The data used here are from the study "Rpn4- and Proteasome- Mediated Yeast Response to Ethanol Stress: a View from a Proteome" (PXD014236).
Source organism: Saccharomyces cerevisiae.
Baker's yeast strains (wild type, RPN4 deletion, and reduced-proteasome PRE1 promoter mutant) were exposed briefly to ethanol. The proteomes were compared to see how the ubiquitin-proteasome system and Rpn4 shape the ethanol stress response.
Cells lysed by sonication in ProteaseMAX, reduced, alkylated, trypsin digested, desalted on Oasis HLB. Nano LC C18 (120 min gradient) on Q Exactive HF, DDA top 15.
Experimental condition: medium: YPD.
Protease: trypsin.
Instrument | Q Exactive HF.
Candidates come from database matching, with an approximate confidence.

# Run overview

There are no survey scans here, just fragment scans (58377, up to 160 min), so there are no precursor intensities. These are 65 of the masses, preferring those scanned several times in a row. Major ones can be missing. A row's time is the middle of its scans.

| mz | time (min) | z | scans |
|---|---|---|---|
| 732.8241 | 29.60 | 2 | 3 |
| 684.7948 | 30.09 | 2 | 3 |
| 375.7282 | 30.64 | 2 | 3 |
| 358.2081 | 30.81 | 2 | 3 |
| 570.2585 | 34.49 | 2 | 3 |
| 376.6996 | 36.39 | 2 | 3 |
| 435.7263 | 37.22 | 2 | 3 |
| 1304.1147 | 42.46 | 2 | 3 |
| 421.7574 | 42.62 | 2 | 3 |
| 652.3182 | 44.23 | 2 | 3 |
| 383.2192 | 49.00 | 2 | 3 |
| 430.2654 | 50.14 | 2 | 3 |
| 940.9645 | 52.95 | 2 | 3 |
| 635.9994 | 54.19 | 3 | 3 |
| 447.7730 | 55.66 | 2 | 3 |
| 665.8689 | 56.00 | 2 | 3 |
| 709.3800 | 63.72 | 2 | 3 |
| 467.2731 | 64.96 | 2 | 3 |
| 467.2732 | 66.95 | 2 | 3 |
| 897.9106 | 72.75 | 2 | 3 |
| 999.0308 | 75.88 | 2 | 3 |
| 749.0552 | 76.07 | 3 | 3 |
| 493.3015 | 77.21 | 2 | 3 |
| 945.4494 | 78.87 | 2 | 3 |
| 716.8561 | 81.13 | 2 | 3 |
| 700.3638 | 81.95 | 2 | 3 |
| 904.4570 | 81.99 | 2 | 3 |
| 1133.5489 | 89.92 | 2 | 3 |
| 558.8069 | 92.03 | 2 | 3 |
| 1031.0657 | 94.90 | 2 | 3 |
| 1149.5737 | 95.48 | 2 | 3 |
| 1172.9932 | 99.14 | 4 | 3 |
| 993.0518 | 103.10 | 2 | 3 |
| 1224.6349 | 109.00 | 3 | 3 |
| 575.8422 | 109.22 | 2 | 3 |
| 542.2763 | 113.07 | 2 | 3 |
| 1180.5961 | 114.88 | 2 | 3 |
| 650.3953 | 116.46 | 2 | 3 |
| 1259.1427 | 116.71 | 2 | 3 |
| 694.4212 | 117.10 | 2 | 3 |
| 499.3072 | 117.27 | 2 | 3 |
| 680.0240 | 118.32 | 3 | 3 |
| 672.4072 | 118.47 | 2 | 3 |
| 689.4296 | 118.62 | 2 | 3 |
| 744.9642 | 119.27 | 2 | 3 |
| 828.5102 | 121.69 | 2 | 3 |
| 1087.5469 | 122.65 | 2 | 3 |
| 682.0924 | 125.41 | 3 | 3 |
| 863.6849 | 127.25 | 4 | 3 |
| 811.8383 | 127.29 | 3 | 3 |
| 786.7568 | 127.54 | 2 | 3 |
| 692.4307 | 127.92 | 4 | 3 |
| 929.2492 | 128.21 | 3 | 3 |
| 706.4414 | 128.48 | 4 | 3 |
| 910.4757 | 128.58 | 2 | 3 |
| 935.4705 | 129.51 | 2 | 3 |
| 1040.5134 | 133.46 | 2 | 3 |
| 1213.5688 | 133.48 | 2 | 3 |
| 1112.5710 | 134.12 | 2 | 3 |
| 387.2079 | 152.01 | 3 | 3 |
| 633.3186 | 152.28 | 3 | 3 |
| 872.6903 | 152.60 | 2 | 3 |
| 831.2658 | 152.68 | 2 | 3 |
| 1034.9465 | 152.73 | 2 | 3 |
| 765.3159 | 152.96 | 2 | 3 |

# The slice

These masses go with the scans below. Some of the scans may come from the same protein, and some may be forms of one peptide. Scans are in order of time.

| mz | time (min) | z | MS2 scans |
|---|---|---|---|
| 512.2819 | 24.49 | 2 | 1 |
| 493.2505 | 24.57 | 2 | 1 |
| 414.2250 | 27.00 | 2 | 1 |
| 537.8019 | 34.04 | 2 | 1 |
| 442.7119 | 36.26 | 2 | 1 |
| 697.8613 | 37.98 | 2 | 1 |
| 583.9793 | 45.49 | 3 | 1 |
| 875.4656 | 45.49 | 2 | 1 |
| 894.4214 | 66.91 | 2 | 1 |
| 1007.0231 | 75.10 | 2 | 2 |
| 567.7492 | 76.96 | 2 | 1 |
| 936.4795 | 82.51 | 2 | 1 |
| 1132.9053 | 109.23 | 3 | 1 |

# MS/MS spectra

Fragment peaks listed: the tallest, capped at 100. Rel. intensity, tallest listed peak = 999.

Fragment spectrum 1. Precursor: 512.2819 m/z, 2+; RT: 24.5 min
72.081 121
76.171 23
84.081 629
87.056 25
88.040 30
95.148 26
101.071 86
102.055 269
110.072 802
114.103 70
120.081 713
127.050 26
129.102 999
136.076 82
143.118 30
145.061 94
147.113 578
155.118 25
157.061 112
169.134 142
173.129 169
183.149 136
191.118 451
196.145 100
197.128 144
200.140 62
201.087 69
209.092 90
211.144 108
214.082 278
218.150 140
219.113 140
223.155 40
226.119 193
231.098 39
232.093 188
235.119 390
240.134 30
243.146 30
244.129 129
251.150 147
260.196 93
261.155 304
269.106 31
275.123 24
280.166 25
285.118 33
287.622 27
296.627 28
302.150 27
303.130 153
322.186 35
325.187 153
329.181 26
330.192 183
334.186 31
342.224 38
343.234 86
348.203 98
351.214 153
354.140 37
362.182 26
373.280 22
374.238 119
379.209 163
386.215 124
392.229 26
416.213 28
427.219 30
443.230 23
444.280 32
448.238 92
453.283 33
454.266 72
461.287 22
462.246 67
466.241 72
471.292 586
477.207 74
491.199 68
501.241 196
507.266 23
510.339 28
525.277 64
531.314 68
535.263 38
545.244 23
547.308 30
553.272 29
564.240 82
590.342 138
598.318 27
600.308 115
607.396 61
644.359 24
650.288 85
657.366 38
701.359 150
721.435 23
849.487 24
Top hit: SSGALHPLNK, secure
From: Phenylalanine--tRNA ligase alpha subunit (FRS2, P15625)
Fragment annotation: 129.102 -> y(1)-H2O+, 110.072 -> H immonium, 84.081 -> K-NH3 immonium, 471.292 -> y(4)+, 147.113 -> y(1)+, 261.155 -> y(2)+, 214.082 -> b(3)-H2O+, 232.093 -> b(3)+, 379.209 -> int(GALH), 303.130 -> b(4)+, 325.187 -> int(PLN), 244.129 -> y(2)-NH3+, 374.238 -> y(3)+, 157.061 -> b(2)-H2O+, 348.203 -> int(LHP), 454.266 -> y(4)-NH3+, 462.246 -> int(HPLN), 525.277 -> a(6)+, 535.263 -> b(6)-H2O+, 322.186 -> int(ALH), 285.118 -> b(4)-H2O+, 453.283 -> y(4)-H2O+, 243.146 -> y(2)-H2O+, 553.272 -> b(6)+, 416.213 -> b(5)+, 329.181 -> int(SGAL), 87.056 -> N immonium, 849.487 -> y(8)+, 721.435 -> y(6)+, 461.287 -> int(LHPL)

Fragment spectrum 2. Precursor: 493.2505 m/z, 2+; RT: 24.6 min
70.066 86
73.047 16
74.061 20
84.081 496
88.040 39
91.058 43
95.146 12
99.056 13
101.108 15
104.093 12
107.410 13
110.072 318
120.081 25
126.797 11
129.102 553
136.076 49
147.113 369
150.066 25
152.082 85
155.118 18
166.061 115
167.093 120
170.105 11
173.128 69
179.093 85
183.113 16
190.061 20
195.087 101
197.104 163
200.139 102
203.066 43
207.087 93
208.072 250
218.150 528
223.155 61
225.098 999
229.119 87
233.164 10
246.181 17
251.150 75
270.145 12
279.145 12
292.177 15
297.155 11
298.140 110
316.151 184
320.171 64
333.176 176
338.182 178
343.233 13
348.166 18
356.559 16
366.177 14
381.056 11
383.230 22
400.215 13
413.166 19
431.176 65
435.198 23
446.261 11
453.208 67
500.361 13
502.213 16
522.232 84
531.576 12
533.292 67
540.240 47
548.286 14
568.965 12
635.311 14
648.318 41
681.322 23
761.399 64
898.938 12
Top hit: SHLDSIDAK, secure
From: Phenylalanine--tRNA ligase alpha subunit (FRS2, P15625)
Fragment annotation: 225.098 -> b(2)+, 129.102 -> y(1)-H2O+, 218.150 -> y(2)+, 84.081 -> K-NH3 immonium, 147.113 -> y(1)+, 110.072 -> H immonium, 316.151 -> y(3)-NH3+, 338.182 -> b(3)+, 333.176 -> y(3)+, 197.104 -> a(2)+, 200.139 -> y(2)-H2O+, 207.087 -> b(2)-H2O+, 229.119 -> int(LD), 522.232 -> b(5)-H2O+, 251.150 -> int(HL), 533.292 -> y(5)+, 453.208 -> b(4)+, 431.176 -> int(DSID), 320.171 -> b(3)-H2O+, 761.399 -> y(7)+, 223.155 -> int(HL-CO), 540.240 -> b(5)+, 203.066 -> int(DS), 648.318 -> y(6)+, 88.040 -> D immonium, 435.198 -> b(4)-H2O+, 101.108 -> K immonium, 366.177 -> int(HLD), 635.311 -> b(6)-H2O+, 446.261 -> y(4)+

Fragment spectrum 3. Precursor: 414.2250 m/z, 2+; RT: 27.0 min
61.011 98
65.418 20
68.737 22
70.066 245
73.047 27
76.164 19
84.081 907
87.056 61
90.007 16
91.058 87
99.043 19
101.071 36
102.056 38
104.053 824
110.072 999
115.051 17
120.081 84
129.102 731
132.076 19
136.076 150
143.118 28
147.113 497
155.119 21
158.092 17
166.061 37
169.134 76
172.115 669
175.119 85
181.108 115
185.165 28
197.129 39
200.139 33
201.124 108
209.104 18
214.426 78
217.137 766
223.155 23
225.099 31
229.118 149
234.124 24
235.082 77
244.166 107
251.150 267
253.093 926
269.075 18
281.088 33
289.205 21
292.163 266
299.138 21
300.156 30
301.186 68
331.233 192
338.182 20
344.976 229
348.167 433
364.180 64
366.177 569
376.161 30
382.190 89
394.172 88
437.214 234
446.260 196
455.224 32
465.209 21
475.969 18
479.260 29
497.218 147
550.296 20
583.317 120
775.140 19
Top hit: MLHDLAK, favoured
From: Phenylalanine--tRNA ligase alpha subunit (FRS2, P15625), if the peptide is right
Fragment annotation: 110.072 -> H immonium, 84.081 -> K-NH3 immonium, 104.053 -> M immonium, 217.137 -> a(2)+, 129.102 -> y(1)-H2O+, 366.177 -> int(LHD), 147.113 -> y(1)+, 292.163 -> y(5)++, 437.214 -> int(HDLA), 446.260 -> y(4)+, 331.233 -> y(3)+, 497.218 -> b(4)+, 583.317 -> y(5)+, 201.124 -> y(2)-NH3+, 382.190 -> b(3)+, 364.180 -> b(3)-H2O+, 200.139 -> y(2)-H2O+, 300.156 -> int(DLA), 479.260 -> int(LHDL)

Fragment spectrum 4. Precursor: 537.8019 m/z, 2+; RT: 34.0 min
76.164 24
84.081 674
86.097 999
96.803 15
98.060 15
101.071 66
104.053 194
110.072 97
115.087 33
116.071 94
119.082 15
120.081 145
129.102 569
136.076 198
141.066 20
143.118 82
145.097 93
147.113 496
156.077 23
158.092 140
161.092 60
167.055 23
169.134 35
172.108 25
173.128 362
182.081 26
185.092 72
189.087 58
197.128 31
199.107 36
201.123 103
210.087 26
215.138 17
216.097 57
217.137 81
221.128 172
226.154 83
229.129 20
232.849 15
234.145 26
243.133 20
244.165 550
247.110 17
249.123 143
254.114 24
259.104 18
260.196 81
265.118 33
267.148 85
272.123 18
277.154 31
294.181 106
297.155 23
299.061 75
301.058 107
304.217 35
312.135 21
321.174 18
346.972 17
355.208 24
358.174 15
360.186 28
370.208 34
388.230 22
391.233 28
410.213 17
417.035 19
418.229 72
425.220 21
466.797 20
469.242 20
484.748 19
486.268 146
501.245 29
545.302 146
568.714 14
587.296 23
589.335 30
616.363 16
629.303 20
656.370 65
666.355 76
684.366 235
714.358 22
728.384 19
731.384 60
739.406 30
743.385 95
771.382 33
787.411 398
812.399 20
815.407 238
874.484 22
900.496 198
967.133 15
Top hit: SLERPTMIK, probable
From: Phenylalanine--tRNA ligase alpha subunit (FRS2, P15625)
Fragment annotation: 86.097 -> L/I immonium, 84.081 -> K-NH3 immonium, 129.102 -> y(1)-H2O+, 147.113 -> y(1)+, 787.411 -> a(7)+, 173.128 -> a(2)+, 815.407 -> b(7)+, 684.366 -> b(6)+, 104.053 -> M immonium, 486.268 -> b(4)+, 201.123 -> b(2)+, 260.196 -> y(2)+, 666.355 -> b(6)-H2O+, 656.370 -> a(6)+, 589.335 -> y(5)+, 391.233 -> y(3)+, 355.208 -> int(RPT), 874.484 -> y(7)+, 469.242 -> b(4)-NH3+

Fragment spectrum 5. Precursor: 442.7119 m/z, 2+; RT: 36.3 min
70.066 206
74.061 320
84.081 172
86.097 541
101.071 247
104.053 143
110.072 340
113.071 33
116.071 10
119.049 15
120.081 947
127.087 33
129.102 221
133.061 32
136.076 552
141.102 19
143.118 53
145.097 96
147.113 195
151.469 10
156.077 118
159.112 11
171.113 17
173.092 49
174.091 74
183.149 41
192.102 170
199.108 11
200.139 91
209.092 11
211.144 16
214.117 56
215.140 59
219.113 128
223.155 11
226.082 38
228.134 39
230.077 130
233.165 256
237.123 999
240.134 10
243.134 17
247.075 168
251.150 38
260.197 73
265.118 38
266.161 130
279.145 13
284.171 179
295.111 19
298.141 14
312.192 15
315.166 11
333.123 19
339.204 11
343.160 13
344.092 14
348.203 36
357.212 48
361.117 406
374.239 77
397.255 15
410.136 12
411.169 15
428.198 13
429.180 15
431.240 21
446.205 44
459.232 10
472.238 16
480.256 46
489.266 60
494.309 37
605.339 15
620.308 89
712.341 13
Top hit: TYMDNIK, secure
From: Phenylalanine--tRNA ligase alpha subunit (FRS2, P15625)
Fragment annotation: 237.123 -> a(2)+, 136.076 -> Y immonium, 86.097 -> L/I immonium, 361.117 -> int(MDN), 74.061 -> a(1)+, 129.102 -> y(1)-H2O+, 147.113 -> y(1)+, 84.081 -> K-NH3 immonium, 104.053 -> M immonium, 620.308 -> y(5)+, 374.239 -> y(3)+, 260.197 -> y(2)+, 489.266 -> y(4)+, 357.212 -> y(3)-NH3+, 265.118 -> b(2)+, 472.238 -> y(4)-NH3+, 343.160 -> int(DNI), 410.136 -> int(YMD)

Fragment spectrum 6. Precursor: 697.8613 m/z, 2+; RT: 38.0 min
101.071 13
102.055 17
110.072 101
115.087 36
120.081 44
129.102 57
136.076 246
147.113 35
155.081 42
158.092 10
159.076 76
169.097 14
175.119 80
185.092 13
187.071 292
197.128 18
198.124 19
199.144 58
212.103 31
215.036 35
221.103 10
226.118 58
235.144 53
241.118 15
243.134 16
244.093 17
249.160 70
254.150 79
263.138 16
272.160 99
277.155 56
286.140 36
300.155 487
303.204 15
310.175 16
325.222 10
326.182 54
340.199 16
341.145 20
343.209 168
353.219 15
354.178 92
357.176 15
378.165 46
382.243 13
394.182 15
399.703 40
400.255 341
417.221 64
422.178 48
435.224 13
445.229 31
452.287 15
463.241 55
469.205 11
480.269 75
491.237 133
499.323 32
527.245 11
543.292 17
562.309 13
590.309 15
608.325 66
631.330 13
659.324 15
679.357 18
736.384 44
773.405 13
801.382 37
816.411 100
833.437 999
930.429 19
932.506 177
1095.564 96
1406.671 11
Top hit: DALYVPQQHPAR, secure
From: Phenylalanine--tRNA ligase alpha subunit (FRS2, P15625)
Fragment annotation: 833.437 -> y(7)+, 300.155 -> b(3)+, 187.071 -> b(2)+, 136.076 -> Y immonium, 932.506 -> y(8)+, 343.209 -> y(3)+, 491.237 -> int(PQQH), 110.072 -> H immonium, 816.411 -> y(7)-NH3+, 272.160 -> a(3)+, 1095.564 -> y(9)+, 354.178 -> int(PQQ), 175.119 -> y(1)+, 159.076 -> a(2)+, 480.269 -> y(4)+, 249.160 -> int(LY-CO), 608.325 -> y(5)+, 417.221 -> y(7)++, 226.118 -> int(PQ), 277.155 -> int(LY), 463.241 -> y(4)-NH3+, 326.182 -> y(3)-NH3+, 235.144 -> int(YV-CO), 736.384 -> y(6)+, 198.124 -> int(PQ-CO), 197.128 -> int(VP), 263.138 -> int(YV), 394.182 -> int(QQH), 659.324 -> int(PQQHPA), 169.097 -> int(PA), 101.071 -> Q immonium, 158.092 -> y(1)-NH3+

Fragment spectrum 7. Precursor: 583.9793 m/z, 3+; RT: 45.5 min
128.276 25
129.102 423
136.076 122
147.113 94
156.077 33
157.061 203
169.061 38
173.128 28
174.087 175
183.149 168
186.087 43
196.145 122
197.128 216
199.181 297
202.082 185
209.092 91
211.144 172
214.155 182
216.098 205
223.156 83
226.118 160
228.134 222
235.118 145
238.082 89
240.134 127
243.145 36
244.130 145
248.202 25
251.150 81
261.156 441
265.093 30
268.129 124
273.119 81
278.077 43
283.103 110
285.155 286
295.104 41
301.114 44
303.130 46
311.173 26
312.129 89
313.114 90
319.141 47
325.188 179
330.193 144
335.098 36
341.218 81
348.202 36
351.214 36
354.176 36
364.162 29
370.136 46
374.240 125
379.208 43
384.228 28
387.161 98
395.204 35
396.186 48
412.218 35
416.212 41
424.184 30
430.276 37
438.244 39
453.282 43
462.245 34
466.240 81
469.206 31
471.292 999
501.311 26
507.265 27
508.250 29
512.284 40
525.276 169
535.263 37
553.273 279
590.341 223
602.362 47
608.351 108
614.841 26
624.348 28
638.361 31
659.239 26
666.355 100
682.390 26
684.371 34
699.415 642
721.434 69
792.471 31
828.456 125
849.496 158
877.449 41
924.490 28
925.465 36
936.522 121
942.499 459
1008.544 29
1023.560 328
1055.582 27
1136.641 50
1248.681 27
Compared with scan 1, this peptide measures about 726.37 Da heavier. Recurring here: that scan's y(1)+, y(2)+, y(3)+, y(4)+, y(6)+ and y(8)+.
Top hit: NSQGVQISSGALHPLNK, secure
From: Phenylalanine--tRNA ligase alpha subunit (FRS2, P15625)
Fragment annotation: 471.292 -> y(4)+, 261.156 -> y(2)+, 129.102 -> y(1)-H2O+, 1023.560 -> y(10)+, 285.155 -> int(QGV), 216.098 -> int(SGA), 202.082 -> b(2)+, 325.188 -> int(PLN), 174.087 -> a(2)+, 849.496 -> y(8)+, 244.130 -> y(2)-NH3+, 374.240 -> y(3)+, 936.522 -> y(9)+, 608.351 -> y(5)+, 387.161 -> b(4)+, 147.113 -> y(1)+, 313.114 -> b(3)-NH3+, 312.129 -> b(3)-H2O+, 273.119 -> int(SQG), 341.218 -> int(VQI), 721.434 -> y(6)+, 1136.641 -> y(11)+, 370.136 -> b(4)-NH3+, 303.130 -> int(SSGA), 379.208 -> int(GALH), 453.282 -> y(4)-H2O+, 416.212 -> int(QISS), 512.284 -> y(10)++, 348.202 -> int(LHP), 243.145 -> y(2)-H2O+, 462.245 -> int(HPLN), 469.206 -> b(5)-NH3+, 792.471 -> y(7)+, 682.390 -> y(13)++

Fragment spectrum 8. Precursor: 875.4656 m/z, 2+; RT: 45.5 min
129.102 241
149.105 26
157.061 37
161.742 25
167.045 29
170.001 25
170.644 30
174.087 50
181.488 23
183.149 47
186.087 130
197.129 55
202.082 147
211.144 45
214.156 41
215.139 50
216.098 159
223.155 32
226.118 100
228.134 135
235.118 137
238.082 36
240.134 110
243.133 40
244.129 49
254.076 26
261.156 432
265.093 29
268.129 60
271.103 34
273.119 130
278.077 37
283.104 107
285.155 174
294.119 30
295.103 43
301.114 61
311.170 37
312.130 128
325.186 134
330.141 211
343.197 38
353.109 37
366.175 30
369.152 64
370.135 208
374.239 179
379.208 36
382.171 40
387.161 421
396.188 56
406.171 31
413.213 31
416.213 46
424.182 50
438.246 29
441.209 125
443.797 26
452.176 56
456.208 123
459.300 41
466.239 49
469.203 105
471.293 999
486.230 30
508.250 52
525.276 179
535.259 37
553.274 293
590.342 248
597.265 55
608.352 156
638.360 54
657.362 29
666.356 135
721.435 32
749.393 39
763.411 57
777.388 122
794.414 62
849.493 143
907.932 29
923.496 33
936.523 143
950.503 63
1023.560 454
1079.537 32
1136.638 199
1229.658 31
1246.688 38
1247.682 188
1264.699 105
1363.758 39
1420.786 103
The same neutral mass as scan 7, at another charge and at about the same time. Recurring here: scan 7's y(3)+, y(4)+, y(5)+, y(6)+, y(8)+, y(9)+, y(10)+ and y(11)+.
Top hit: NSQGVQISSGALHPLNK, secure
From: Phenylalanine--tRNA ligase alpha subunit (FRS2, P15625)
Fragment annotation: 471.293 -> y(4)+, 1023.560 -> y(10)+, 261.156 -> y(2)+, 387.161 -> b(4)+, 129.102 -> y(1)-H2O+, 330.141 -> b(3)+, 370.135 -> b(4)-NH3+, 1136.638 -> y(11)+, 1247.682 -> y(12)-NH3+, 374.239 -> y(3)+, 285.155 -> int(QGV), 216.098 -> int(SQ), 608.352 -> y(5)+, 202.082 -> b(2)+, 849.493 -> y(8)+, 936.523 -> y(9)+, 235.118 -> int(HP), 228.134 -> int(VQ), 325.186 -> int(PLN), 273.119 -> int(SQG), 186.087 -> int(QG), 312.130 -> b(3)-H2O+, 469.203 -> b(5)-NH3+, 1264.699 -> y(12)+, 1420.786 -> y(14)+, 369.152 -> b(4)-H2O+, 597.265 -> b(6)-NH3+, 174.087 -> a(2)+, 244.129 -> y(2)-NH3+, 183.149 -> int(PL-CO), 416.213 -> int(QISS), 211.144 -> int(PL), 1363.758 -> y(13)+, 1246.688 -> y(12)-H2O+, 379.208 -> int(GALH), 721.435 -> y(6)+, 413.213 -> int(QGVQ), 486.230 -> b(5)+

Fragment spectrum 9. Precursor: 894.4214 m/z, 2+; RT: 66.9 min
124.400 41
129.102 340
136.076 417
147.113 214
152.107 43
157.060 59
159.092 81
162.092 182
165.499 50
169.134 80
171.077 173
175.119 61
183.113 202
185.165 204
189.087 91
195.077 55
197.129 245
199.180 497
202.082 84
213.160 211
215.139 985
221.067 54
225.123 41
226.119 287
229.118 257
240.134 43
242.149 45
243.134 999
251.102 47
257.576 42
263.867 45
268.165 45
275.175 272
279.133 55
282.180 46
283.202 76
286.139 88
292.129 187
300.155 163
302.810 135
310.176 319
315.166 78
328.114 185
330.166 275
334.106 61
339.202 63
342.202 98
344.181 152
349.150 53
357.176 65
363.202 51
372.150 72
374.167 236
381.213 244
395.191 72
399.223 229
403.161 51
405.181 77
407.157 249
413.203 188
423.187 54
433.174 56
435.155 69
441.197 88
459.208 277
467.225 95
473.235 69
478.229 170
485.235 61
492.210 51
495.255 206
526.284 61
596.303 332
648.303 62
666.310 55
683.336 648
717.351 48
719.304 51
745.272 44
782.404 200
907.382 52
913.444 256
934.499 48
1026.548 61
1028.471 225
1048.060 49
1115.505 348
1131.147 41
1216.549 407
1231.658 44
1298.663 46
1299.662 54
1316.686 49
Top hit: LETDLTSDMVSTNAYK, secure
From: Phenylalanine--tRNA ligase alpha subunit (FRS2, P15625)
Fragment annotation: 243.134 -> b(2)+, 215.139 -> a(2)+, 683.336 -> y(6)+, 136.076 -> Y immonium, 1216.549 -> y(11)+, 1115.505 -> y(10)+, 129.102 -> y(1)-H2O+, 596.303 -> y(5)+, 310.176 -> y(2)+, 459.208 -> b(4)+, 330.166 -> int(TDL), 229.118 -> int(DL), 913.444 -> y(8)+, 381.213 -> y(3)+, 374.167 -> int(STNA), 1028.471 -> y(9)+, 147.113 -> y(1)+, 495.255 -> y(4)+, 782.404 -> y(7)+, 171.077 -> int(TS-H2O), 478.229 -> y(4)-NH3+, 344.181 -> b(3)+, 189.087 -> int(TS), 441.197 -> b(4)-H2O+, 435.155 -> int(TSDM), 334.106 -> int(SDM), 433.174 -> int(SDMV), 666.310 -> y(6)-NH3+, 349.150 -> int(NAY), 363.202 -> y(3)-H2O+, 225.123 -> b(2)-H2O+

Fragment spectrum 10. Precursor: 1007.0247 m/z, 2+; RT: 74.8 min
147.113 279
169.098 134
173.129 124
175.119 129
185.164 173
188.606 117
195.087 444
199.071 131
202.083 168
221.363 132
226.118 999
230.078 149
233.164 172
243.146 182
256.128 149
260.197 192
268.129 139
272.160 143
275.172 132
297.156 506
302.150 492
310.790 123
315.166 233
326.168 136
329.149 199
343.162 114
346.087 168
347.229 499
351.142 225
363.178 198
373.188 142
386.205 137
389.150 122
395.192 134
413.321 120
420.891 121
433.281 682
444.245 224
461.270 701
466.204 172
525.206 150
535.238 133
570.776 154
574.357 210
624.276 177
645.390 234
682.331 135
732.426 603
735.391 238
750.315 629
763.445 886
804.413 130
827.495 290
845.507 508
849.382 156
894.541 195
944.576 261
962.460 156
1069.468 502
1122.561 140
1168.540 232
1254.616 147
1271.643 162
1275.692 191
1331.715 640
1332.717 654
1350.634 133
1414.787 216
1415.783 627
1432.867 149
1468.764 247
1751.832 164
Top hit: ATFPQHGSQDVLSALNSLK, secure
From: Phenylalanine--tRNA ligase alpha subunit (FRS2, P15625)
Fragment annotation: 461.270 -> y(4)+, 1332.717 -> y(13)+ M+1, 1331.715 -> y(13)+, 732.426 -> y(7)+, 845.507 -> y(8)+, 297.156 -> int(LNS-H2O), 1069.468 -> b(10)+, 347.229 -> y(3)+, 302.150 -> b(3)-H2O+, 827.495 -> y(8)-H2O+, 147.113 -> y(1)+, 944.576 -> y(9)+, 1468.764 -> y(14)+, 645.390 -> y(6)+, 315.166 -> int(LNS), 1168.540 -> b(11)+, 444.245 -> y(4)-NH3+, 574.357 -> y(5)+, 363.178 -> int(PQH), 260.197 -> y(2)+, 272.160 -> int(LSA), 373.188 -> int(FPQ), 386.205 -> int(SALN), 682.331 -> b(6)+, 535.238 -> b(10)++, 1350.634 -> b(13)-H2O+, 343.162 -> int(QDV)

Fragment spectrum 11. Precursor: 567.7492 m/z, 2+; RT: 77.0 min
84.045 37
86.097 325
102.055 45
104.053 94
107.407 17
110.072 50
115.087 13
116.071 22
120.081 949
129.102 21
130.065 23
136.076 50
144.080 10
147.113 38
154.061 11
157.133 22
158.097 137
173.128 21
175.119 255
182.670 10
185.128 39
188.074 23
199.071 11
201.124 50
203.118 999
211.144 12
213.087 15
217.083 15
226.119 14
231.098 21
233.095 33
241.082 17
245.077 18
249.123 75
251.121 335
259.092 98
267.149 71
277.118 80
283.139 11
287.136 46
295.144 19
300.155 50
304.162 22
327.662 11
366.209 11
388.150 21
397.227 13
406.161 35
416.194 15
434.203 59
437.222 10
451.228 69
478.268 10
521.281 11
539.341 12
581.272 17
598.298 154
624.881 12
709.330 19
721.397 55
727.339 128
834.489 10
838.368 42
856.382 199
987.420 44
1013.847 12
Top hit: FMEEFFER, secure
From: Phenylalanine--tRNA ligase alpha subunit (FRS2, P15625)
Fragment annotation: 120.081 -> F immonium, 251.121 -> a(2)+, 175.119 -> y(1)+, 856.382 -> y(6)+, 598.298 -> y(4)+, 727.339 -> y(5)+, 259.092 -> int(EE), 104.053 -> M immonium, 277.118 -> int(EF), 249.123 -> int(EF-CO), 267.149 -> int(FF-CO), 451.228 -> y(3)+, 434.203 -> y(3)-NH3+, 287.136 -> y(2)-NH3+, 102.055 -> E immonium, 987.420 -> y(7)+, 838.368 -> y(6)-H2O+, 84.045 -> E-H2O immonium, 406.161 -> int(EEF), 304.162 -> y(2)+, 388.150 -> int(EEF-H2O), 231.098 -> int(EE-CO), 709.330 -> y(5)-H2O+, 295.144 -> int(FF), 581.272 -> y(4)-NH3+, 241.082 -> int(EE-H2O)

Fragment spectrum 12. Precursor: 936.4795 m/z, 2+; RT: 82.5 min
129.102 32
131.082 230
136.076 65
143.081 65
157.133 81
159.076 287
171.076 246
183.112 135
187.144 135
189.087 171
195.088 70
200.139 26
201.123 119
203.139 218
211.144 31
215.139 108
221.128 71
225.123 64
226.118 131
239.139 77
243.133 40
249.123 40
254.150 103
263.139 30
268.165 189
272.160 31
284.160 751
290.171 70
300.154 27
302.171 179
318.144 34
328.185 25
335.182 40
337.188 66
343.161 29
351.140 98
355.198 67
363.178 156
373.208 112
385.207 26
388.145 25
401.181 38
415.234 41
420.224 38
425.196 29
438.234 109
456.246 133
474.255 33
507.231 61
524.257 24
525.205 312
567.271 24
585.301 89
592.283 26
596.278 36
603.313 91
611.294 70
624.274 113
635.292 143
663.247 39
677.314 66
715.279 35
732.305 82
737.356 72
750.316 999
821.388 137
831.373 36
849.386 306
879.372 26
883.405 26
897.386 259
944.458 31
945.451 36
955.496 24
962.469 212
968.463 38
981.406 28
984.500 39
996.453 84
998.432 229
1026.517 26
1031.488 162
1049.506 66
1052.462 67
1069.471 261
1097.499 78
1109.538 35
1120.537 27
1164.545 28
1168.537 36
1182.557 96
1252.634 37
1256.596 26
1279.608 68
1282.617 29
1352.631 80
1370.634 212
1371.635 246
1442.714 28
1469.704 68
Top hit: STLATFPQHGSQDVLSAL, secure
From: Phenylalanine--tRNA ligase alpha subunit (FRS2, P15625)
Fragment annotation: 284.160 -> b(3)-H2O+, 171.076 -> b(2)-H2O+, 1371.635 -> b(13)+ M+1, 203.139 -> y(2)+, 1370.634 -> b(13)+, 302.171 -> b(3)+, 189.087 -> b(2)+, 363.178 -> int(PQH), 635.292 -> int(PQHGSQ), 456.246 -> b(5)-H2O+, 373.208 -> b(4)+, 603.313 -> b(6)-H2O+, 1352.631 -> b(13)-H2O+, 290.171 -> y(3)+, 1469.704 -> b(14)+, 355.198 -> b(4)-H2O+, 507.231 -> int(PQHGS), 1109.538 -> b(11)-H2O+, 474.255 -> b(5)+, 272.160 -> y(3)-H2O+, 343.161 -> int(QDV), 1026.517 -> y(10)+, 388.145 -> int(GSQD), 328.185 -> int(DVL)

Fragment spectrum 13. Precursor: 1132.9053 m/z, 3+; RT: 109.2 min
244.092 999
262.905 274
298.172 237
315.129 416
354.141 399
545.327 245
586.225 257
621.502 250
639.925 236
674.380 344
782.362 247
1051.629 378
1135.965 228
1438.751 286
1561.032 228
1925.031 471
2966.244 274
Top hit: NEAVDATHLAEFHQVEGVLADYNITLGDLIK at M+1, uncertain; NEAVDATHLAEFHQVEGVLADYN[Deamidated]ITLGDLIK, outside chance
A deamidated peptide is hard to tell from a heavier isotope of the unmodified one.
From: Phenylalanine--tRNA ligase alpha subunit (FRS2, P15625), if the peptide is right
Fragment annotation (first sequence): 244.092 -> b(2)+, 315.129 -> b(3)+, 782.362 -> b(14)++, 545.327 -> y(5)+

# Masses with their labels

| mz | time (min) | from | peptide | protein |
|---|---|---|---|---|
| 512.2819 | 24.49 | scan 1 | SSGALHPLNK | FRS2 |
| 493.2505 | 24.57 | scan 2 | SHLDSIDAK | FRS2 |
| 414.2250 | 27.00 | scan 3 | MLHDLAK (uncertain) | FRS2, if the peptide is right |
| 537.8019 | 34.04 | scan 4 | SLERPTMIK | FRS2 |
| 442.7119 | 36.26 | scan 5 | TYMDNIK | FRS2 |
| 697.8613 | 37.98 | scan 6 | DALYVPQQHPAR | FRS2 |
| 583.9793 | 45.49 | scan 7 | NSQGVQISSGALHPLNK | FRS2 |
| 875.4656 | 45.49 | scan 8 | NSQGVQISSGALHPLNK | FRS2 |
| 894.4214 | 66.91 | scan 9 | LETDLTSDMVSTNAYK | FRS2 |
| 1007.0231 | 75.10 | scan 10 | ATFPQHGSQDVLSALNSLK | FRS2 |
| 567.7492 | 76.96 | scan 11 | FMEEFFER | FRS2 |
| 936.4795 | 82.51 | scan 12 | STLATFPQHGSQDVLSAL | FRS2 |
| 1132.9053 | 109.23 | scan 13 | NEAVDATHLAEFHQVEGVLADYNITLGDLIK at M+1 (only a guess) | FRS2, if the peptide is right |

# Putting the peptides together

- Scans 1, 2, 4, 5, 6, 7, 8, 9, 10, 11 and 12: 10 peptides of Phenylalanine--tRNA ligase alpha subunit (FRS2, P15625). These scans cover residues 20-41, 149-157, 191-206, 216-232, 263-274, 295-301, 392-399 and 462-470 of its 503 residues. Scans 3 and 13 may belong here too.